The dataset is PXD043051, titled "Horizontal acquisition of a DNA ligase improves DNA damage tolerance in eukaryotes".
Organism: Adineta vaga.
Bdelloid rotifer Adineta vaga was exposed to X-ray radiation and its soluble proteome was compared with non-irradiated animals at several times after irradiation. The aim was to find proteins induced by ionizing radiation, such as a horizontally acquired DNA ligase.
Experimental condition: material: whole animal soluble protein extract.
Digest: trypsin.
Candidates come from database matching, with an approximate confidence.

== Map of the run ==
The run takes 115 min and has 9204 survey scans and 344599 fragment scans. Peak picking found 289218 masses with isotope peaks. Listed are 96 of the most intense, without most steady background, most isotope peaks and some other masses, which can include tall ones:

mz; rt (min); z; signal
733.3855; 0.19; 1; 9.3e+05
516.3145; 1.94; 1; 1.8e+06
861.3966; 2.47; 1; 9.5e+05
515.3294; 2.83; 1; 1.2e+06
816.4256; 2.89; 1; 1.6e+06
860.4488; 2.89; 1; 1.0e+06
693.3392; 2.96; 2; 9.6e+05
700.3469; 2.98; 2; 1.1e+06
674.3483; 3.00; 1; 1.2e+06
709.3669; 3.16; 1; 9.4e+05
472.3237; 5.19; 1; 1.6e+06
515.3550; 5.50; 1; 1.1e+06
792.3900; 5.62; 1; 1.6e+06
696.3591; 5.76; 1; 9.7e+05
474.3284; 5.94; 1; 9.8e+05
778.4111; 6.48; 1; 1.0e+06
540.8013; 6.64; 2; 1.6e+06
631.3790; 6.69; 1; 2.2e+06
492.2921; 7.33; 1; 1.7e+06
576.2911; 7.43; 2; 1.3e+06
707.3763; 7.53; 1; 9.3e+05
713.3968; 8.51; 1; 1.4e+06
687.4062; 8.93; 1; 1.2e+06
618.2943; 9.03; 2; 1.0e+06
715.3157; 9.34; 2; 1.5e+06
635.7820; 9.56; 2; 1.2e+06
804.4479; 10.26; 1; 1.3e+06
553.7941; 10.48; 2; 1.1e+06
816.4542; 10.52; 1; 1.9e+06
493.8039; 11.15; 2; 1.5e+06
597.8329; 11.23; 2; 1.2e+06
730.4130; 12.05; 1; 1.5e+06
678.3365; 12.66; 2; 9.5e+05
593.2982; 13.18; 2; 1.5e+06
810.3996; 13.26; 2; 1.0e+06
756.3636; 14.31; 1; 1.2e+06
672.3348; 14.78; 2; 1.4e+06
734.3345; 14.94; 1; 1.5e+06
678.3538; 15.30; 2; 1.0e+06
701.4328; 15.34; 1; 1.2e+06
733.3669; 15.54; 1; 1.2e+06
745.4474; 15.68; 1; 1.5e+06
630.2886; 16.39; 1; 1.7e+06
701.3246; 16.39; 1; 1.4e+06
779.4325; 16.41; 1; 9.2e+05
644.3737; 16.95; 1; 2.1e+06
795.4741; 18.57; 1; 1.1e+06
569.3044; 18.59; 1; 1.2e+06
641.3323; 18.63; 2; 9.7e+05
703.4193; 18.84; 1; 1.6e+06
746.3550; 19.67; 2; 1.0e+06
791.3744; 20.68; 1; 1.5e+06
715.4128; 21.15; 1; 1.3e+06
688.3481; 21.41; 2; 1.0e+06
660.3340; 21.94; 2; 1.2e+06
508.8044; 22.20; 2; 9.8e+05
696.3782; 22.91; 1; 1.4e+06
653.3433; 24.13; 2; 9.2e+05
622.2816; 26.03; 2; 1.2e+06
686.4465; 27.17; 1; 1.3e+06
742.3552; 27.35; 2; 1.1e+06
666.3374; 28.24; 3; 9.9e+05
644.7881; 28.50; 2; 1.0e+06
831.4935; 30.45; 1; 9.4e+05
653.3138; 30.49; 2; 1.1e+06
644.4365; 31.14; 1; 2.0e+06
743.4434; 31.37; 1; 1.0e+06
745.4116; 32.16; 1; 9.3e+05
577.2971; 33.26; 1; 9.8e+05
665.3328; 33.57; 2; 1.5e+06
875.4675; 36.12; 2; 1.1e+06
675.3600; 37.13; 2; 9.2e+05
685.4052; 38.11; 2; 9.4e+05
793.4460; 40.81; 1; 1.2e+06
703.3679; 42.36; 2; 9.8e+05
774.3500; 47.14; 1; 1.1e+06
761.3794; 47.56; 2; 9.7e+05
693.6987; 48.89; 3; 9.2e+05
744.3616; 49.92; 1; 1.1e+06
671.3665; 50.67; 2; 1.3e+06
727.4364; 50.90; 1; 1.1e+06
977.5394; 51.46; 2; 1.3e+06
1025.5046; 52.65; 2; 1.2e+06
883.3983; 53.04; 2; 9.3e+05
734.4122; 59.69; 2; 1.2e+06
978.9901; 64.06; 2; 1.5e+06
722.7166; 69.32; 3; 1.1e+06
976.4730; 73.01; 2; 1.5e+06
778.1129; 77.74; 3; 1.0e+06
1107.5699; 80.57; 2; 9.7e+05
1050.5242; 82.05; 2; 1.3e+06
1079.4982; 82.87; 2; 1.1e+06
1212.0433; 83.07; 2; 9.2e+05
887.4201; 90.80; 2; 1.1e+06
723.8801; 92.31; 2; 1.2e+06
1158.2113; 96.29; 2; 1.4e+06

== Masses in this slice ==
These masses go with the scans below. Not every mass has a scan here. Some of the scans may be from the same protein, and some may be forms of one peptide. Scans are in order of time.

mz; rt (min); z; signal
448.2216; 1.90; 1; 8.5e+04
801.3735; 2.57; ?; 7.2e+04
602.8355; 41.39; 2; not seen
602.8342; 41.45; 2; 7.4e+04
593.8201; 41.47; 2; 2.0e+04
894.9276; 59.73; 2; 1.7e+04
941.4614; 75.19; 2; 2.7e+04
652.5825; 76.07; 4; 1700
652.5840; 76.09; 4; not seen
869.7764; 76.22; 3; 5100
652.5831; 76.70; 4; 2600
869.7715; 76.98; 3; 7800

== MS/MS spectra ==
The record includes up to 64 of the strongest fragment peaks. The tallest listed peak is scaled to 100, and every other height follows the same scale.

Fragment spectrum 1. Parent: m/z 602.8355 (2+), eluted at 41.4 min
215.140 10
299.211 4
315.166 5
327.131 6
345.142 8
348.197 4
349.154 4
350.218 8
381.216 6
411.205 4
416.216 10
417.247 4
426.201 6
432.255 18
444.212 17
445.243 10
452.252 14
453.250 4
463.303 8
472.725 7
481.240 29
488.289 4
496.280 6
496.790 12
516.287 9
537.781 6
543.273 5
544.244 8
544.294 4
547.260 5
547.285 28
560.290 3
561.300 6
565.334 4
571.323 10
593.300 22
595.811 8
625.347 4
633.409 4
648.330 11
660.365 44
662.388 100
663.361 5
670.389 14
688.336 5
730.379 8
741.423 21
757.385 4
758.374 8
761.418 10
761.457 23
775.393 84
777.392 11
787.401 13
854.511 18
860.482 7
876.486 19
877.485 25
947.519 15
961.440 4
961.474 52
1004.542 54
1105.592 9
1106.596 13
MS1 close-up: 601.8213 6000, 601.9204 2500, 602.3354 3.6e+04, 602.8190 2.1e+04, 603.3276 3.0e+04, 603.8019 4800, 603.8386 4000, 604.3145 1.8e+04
Identified fragments: 381.216: y3 +YAK, 452.252: y4 +A, 565.334: y5 +L, 662.388: y6 +P, 761.457: y7 +V, 876.486: y8 +D, 947.519: y9 +A, 1004.542: y10 +G, 1105.592: y11 +T, 444.212: b5, 543.273: b6 +V, 544.294: y11-H2O 2+, 426.201: b5-H2O, 416.216: a5, 345.142: int. TGAD, 445.243: int. PLAY
What it could be:
  VTGADVPLAYAK: 99%
Apparently also in the isolation window: ELWDIDKER, 2+, precursor 602.31. Ions: 432.255: y3, 544.244: b4, 547.285: y4, 660.365: y5, 775.393: y6, 961.474: y7

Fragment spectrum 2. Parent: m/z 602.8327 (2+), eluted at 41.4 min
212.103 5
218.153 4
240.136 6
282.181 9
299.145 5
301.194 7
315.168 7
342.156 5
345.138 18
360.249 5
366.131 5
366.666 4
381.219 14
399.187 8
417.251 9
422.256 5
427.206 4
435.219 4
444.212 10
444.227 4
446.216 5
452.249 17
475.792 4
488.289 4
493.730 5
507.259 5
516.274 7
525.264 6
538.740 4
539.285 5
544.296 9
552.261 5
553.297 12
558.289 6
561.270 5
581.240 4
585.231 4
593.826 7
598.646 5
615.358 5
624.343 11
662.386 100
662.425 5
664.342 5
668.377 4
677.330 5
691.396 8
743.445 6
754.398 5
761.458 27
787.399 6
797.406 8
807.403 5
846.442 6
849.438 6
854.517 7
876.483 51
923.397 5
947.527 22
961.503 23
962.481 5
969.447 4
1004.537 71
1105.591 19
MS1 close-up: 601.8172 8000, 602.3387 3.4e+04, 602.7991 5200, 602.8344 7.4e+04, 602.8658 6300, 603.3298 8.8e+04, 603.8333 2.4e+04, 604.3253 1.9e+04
The same precursor as scan 1 and at about the same time. Shared peaks include scan 1's y3, y4, y6, y7, y8, y9, y10 and y11.
Identified fragments: 218.153: y2 +AK, 381.219: y3 +Y, 452.249: y4 +A, 662.386: y6 +PL, 761.458: y7 +V, 876.483: y8 +D, 947.527: y9 +A, 1004.537: y10 +G, 1105.591: y11 +T, 553.297: y11 2+, 444.212: b5, 435.219: y4-NH3, 544.296: y11-H2O 2+, 240.136: b3-H2O, 525.264: b6-H2O, 593.826: precursor-H2O 2+, 282.181: int. PLA
What it could be:
  VTGADVPLAYAK: 99%

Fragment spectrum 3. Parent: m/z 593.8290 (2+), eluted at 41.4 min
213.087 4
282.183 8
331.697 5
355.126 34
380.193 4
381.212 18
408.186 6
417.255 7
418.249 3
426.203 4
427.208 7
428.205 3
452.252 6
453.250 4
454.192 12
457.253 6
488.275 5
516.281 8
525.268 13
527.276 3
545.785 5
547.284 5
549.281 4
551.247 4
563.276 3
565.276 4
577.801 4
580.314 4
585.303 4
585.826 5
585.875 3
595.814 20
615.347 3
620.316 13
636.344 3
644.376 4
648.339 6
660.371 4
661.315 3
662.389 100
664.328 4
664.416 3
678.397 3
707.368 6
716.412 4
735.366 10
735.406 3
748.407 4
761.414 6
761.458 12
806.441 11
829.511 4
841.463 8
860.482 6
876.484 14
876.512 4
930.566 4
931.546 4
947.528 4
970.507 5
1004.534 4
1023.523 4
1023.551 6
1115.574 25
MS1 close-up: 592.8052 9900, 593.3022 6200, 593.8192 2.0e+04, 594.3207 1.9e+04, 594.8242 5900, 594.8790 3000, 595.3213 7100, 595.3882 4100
Against scan 2, the neutral mass is about 18.01 Da lighter. Shared peaks include scan 2's y3, y4, y6, y7, y8, y9 and y10. Moved by the same mass: that scan's b5 to 426.203.
Identified fragments: 381.212: y3 +YAK, 452.252: y4 +A, 662.389: y6 +PL, 331.697: y6 2+, 761.458: y7 +V, 876.484: y8 +D, 947.528: y9 +A, 1004.534: y10 +G, 426.203: b5, 525.268: b6 +V, 735.406: b8 +PL, 806.441: b9 +A, 408.186: b5-H2O, 282.183: int. PLA, 516.281: int. PLAYA
What it could be:
  VT(-18.01)GADVPLAYAK: 90%

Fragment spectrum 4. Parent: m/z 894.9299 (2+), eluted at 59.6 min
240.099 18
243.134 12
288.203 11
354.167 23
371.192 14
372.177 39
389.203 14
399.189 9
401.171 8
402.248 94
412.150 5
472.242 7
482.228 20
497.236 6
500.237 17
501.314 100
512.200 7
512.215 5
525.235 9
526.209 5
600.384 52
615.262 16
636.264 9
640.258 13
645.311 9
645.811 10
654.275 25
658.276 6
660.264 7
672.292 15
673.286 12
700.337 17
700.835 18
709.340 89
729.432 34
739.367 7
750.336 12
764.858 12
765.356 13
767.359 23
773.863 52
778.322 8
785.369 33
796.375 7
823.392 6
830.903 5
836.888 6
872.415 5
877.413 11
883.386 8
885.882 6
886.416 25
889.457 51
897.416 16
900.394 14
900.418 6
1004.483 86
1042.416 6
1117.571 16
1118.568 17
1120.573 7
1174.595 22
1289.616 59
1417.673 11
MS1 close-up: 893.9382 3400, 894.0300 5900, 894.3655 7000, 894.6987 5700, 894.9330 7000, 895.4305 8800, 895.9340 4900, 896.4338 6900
Identified fragments: 288.203: y2 +LR, 402.248: y3 +N, 501.314: y4 +V, 600.384: y5 +V, 729.432: y6 +E, 889.457: y7 +C(+57.02), 1004.483: y8 +D, 1117.571: y9 +I, 1174.595: y10 +G, 1289.616: y11 +S(+27.99), 645.311: y11 2+, 1417.673: y12 +Q, 709.340: y12 2+, 773.863: y13 2+ +E, 243.134: b2 +EL, 372.177: b3 +E, 500.237: b4 +Q, 615.262: b5 +S(+27.99), 672.292: b6 +G, 785.369: b7 +I, 900.394: b8 +D, 700.337: y12-H2O 2+, 700.835: y12-NH3 2+, 764.858: y13-H2O 2+, 765.356: y13-NH3 2+, 354.167: b3-H2O, 482.228: b4-H2O, 654.275: b6-H2O, 767.359: b7-H2O, 1042.416: b9-H2O, 472.242: a4, 886.416: precursor-NH3 2+, 371.192: int. LEQ, 645.811: y11 2+ M+1, 1118.568: y9 M+1
What it could be:
  ELEQS(+27.99)GIDC(+57.02)EVVNLR: 90%

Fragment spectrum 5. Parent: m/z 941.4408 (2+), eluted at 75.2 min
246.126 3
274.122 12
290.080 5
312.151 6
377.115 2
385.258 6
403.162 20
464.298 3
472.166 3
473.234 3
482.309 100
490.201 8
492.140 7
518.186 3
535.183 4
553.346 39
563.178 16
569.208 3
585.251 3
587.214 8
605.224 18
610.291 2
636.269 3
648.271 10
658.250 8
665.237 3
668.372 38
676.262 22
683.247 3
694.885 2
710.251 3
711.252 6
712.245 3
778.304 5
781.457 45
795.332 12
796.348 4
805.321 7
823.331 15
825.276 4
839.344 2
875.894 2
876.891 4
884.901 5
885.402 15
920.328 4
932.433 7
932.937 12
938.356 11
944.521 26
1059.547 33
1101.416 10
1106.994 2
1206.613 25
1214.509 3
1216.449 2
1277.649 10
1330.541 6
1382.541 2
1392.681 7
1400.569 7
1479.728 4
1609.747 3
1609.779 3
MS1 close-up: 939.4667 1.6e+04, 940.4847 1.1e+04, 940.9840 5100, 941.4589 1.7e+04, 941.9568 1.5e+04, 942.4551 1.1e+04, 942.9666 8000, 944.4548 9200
Identified fragments: 385.258: y3 +PIR, 482.309: y4 +P, 553.346: y5 +A, 668.372: y6 +D, 781.457: y7 +L, 944.521: y8 +Y, 1059.547: y9 +D, 1206.613: y10 +F, 1277.649: y11 +A, 1392.681: y12 +D, 884.901: y15 2+ +C(+57.02)ES, 274.122: b2 +IC(+57.02), 403.162: b3 +E, 490.201: b4 +S, 605.224: b5 +D, 676.262: b6 +A, 823.331: b7 +F, 938.356: b8 +D, 1101.416: b9 +Y, 1214.509: b10 +L, 1400.569: b12 +DA, 464.298: y4-H2O, 875.894: y15-H2O 2+, 587.214: b5-H2O, 658.250: b6-H2O, 805.321: b7-H2O, 246.126: a2, 648.271: a6, 795.332: a7, 932.433: precursor-H2O 2+, 290.080: int. C(+57.02)E, 377.115: int. C(+57.02)ES, 492.140: int. C(+57.02)ESD, 932.937: precursor-H2O 2+ M+1
What it could be:
  IC(+57.02)ESDAFDYLDAPPIR: 99%

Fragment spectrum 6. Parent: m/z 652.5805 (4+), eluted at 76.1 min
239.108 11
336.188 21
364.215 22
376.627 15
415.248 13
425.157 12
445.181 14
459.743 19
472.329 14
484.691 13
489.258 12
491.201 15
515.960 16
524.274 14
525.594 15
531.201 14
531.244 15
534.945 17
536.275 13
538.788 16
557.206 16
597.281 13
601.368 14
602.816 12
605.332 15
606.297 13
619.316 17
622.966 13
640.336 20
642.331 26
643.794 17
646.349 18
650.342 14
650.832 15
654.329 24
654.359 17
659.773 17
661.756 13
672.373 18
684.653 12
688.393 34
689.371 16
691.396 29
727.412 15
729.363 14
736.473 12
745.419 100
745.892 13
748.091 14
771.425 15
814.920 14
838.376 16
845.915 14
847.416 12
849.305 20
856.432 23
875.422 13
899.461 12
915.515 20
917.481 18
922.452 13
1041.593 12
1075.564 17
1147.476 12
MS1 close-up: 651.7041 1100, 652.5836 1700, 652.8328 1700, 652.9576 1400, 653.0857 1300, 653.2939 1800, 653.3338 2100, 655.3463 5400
Identified fragments: 472.329: y4, 601.368: y5 +E, 688.393: y6 +S, 745.419: y7 +G, 1075.564: y10 +C(+71.04)GV, 650.832: y12 2+ +PQ, 845.915: y15 2+ +FGW, 489.258: b4, 689.371: b6 +VT, 917.481: b8 +VE, 654.329: b11 2+ +FGW, 727.412: y7-H2O, 364.215: y7-H2O 2+, 642.331: y12-NH3 2+, 336.188: b6-H2O 2+, 899.461: b8-H2O
What it could be:
  THHLVTVEFGWPQC(+71.04)GVGSEIIAR: 35%

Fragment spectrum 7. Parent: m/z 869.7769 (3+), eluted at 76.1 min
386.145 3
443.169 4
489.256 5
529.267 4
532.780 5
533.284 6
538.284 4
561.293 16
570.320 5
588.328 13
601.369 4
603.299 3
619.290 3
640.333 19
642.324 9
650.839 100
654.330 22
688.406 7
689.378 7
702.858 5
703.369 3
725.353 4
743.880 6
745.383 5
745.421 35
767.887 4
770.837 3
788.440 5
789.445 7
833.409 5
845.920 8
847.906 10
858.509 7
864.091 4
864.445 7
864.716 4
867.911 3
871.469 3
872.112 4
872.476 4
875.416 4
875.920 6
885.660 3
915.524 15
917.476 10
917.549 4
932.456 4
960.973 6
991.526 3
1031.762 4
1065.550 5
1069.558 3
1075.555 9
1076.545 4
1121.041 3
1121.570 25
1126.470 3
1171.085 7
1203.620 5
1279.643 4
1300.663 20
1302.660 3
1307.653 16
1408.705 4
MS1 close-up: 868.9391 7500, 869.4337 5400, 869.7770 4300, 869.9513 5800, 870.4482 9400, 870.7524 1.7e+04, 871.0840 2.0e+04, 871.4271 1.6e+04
Identified fragments: 601.369: y5, 688.406: y6 +S, 745.421: y7 +G, 1075.555: y10 +C(+71.04)GV, 538.284: y10 2+, 1203.620: y11 +Q, 1300.663: y12 +P, 650.839: y12 2+, 743.880: y13 2+ +W, 845.920: y15 2+ +FG, 489.256: b4, 588.328: b5 +V, 689.378: b6 +T, 788.440: b7 +V, 917.476: b8 +E, 532.780: b9 2+ +F, 1121.570: b10 +G, 561.293: b10 2+, 1307.653: b11 +W, 654.330: b11 2+, 702.858: b12 2+ +P, 642.324: y12-NH3 2+, 570.320: b5-H2O, 864.091: precursor-NH3 3+, 533.284: b9 2+ M+1
What it could be:
  THHLVTVEFGWPQC(+71.04)GVGSEIIAR: 60%

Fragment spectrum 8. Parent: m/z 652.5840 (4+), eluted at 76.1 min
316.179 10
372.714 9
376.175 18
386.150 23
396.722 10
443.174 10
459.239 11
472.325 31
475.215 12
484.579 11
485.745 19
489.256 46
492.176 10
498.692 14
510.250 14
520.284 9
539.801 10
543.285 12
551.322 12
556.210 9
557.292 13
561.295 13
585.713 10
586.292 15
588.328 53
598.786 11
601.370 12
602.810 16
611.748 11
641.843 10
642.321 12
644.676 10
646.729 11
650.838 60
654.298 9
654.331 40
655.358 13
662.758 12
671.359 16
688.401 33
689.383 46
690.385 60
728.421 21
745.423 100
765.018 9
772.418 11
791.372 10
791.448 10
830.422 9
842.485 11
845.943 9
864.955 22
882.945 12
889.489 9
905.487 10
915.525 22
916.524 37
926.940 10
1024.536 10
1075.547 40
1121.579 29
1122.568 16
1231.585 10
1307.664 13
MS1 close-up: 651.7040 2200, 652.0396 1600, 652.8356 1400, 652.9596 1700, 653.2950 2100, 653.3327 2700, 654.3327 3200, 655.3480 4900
Identified fragments: none
What it could be: unassigned

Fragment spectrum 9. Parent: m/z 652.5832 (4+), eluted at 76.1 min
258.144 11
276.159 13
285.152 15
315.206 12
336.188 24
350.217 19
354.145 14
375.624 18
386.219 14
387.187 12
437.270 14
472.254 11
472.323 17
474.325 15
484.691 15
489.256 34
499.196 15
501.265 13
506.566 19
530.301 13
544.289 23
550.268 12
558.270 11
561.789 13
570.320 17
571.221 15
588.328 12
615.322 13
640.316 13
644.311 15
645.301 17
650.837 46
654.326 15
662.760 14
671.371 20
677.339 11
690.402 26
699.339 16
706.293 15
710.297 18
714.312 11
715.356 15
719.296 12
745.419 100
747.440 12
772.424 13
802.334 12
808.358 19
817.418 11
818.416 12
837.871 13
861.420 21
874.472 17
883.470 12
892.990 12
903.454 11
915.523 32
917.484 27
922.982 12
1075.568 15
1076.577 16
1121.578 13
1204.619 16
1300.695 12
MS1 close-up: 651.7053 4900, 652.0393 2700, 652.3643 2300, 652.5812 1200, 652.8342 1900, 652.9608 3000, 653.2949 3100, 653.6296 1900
Identified fragments: none
What it could be: not identified

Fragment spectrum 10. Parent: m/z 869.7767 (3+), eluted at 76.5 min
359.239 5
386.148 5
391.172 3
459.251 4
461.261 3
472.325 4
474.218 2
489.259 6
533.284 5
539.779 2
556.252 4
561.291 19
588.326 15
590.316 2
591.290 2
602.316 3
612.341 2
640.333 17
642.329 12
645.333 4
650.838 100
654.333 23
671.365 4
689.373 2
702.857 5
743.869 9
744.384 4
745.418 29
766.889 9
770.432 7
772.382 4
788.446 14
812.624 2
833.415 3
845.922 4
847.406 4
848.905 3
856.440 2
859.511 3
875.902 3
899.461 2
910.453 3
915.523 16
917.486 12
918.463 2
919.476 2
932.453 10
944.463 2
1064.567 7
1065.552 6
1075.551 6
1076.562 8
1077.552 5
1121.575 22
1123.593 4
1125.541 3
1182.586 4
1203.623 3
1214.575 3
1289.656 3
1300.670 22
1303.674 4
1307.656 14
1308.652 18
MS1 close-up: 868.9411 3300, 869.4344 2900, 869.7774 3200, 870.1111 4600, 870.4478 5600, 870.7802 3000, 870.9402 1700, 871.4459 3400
Identified fragments: 359.239: y3 +IAR, 472.325: y4 +I, 745.418: y7 +GSE, 1075.551: y10 +C(+71.04)GV, 1203.623: y11 +Q, 602.316: y11 2+, 1300.670: y12 +P, 650.838: y12 2+, 743.869: y13 2+ +W, 772.382: y14 2+ +G, 845.922: y15 2+ +F, 910.453: y16 2+ +E, 489.259: b4, 588.326: b5 +V, 689.373: b6 +T, 788.446: b7 +V, 917.486: b8 +E, 459.251: b8 2+, 1064.567: b9 +F, 1121.575: b10 +G, 561.291: b10 2+, 1307.656: b11 +W, 654.333: b11 2+, 702.857: b12 2+ +P, 766.889: b13 2+ +Q, 642.329: y12-NH3 2+, 671.365: b6-H2O, 770.432: b7-H2O, 899.461: b8-H2O, 1289.656: b11-H2O, 645.333: b11-H2O 2+, 461.261: a4, 556.252: int. PQC(+71.04)GV, 1076.562: y10 M+1, 1308.652: b11 M+1
What it could be:
  THHLVTVEFGWPQC(+71.04)GVGSEIIAR: 65%

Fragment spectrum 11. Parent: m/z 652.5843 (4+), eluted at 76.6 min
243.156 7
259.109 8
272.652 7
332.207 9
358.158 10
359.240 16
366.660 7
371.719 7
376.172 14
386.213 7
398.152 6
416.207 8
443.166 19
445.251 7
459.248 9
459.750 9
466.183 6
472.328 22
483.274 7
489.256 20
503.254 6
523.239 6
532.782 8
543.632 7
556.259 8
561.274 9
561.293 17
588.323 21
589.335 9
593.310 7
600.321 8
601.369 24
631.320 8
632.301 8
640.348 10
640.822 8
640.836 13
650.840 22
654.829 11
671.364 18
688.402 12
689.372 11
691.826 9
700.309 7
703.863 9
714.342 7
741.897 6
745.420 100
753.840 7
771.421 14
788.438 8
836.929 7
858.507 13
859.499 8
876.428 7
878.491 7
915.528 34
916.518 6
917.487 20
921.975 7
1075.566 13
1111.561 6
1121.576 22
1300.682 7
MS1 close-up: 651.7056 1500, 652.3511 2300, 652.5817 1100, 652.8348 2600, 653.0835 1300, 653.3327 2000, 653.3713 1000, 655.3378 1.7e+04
Identified fragments: 359.240: y3 +IAR, 472.328: y4 +I, 601.369: y5 +E, 688.402: y6 +S, 745.420: y7 +G, 1075.566: y10 +C(+71.04)GV, 1300.682: y12 +PQ, 650.840: y12 2+, 376.172: b3 +THH, 489.256: b4 +L, 588.323: b5 +V, 689.372: b6 +T, 788.438: b7 +V, 917.487: b8 +E, 459.248: b8 2+, 532.782: b9 2+ +F, 1121.576: b10 +G, 561.293: b10 2+, 593.310: y11-H2O 2+, 836.929: y15-H2O 2+, 358.158: b3-H2O, 671.364: b6-H2O, 556.259: int. PQC(+71.04)GV, 459.750: b8 2+ M+1
What it could be:
  THHLVTVEFGWPQC(+71.04)GVGSEIIAR: 60%

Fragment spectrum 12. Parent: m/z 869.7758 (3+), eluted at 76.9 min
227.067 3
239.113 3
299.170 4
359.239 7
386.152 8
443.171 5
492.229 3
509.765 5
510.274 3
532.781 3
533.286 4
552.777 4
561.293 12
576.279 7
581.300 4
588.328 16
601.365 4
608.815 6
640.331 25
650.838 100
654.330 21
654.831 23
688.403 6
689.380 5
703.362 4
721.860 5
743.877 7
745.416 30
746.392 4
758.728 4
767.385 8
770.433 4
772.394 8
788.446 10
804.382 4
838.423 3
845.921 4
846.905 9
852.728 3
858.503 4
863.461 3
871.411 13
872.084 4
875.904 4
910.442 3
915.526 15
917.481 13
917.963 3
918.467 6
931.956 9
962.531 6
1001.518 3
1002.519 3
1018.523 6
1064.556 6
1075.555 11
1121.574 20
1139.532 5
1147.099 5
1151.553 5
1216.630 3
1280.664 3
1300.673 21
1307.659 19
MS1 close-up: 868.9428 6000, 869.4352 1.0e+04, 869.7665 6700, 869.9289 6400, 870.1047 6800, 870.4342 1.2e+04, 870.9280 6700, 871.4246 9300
Identified fragments: none
What it could be: no reliable match

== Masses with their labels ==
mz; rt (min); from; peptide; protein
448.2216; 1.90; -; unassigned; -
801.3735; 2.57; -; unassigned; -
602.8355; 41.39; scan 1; VTGADVPLAYAK; Pyruvate dehydrogenase E1 component subunit beta (A0A815HZX5)
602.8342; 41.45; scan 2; VTGADVPLAYAK; Pyruvate dehydrogenase E1 component subunit beta (A0A815HZX5)
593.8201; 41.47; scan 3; VT(-18.01)GADVPLAYAK; Pyruvate dehydrogenase E1 component subunit beta (A0A815HZX5)
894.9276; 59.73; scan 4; ELEQS(+27.99)GIDC(+57.02)EVVNLR; Pyruvate dehydrogenase E1 component subunit beta (A0A815HZX5)
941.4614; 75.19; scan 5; IC(+57.02)ESDAFDYLDAPPIR; Pyruvate dehydrogenase E1 component subunit beta (A0A815HZX5)
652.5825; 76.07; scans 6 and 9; THHLVTVEFGWPQC(+71.04)GVGSEIIAR (only a guess); Pyruvate dehydrogenase E1 component subunit beta (A0A815HZX5), if the peptide is right
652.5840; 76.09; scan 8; unassigned; -
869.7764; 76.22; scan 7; THHLVTVEFGWPQC(+71.04)GVGSEIIAR (uncertain); Pyruvate dehydrogenase E1 component subunit beta (A0A815HZX5), if the peptide is right
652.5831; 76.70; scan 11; THHLVTVEFGWPQC(+71.04)GVGSEIIAR (uncertain); Pyruvate dehydrogenase E1 component subunit beta (A0A815HZX5), if the peptide is right
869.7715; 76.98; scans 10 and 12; THHLVTVEFGWPQC(+71.04)GVGSEIIAR (uncertain); Pyruvate dehydrogenase E1 component subunit beta (A0A815HZX5), if the peptide is right

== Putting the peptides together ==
- Scans 1, 2, 3, 4 and 5: 3 peptides of Pyruvate dehydrogenase E1 component subunit beta (BJG266_LOCUS35482, A0A815HZX5, Adineta steineri). These scans cover residues 255-269 and 309-336 of its 359 residues. Scans 6, 7, 10 and 11 may belong here too.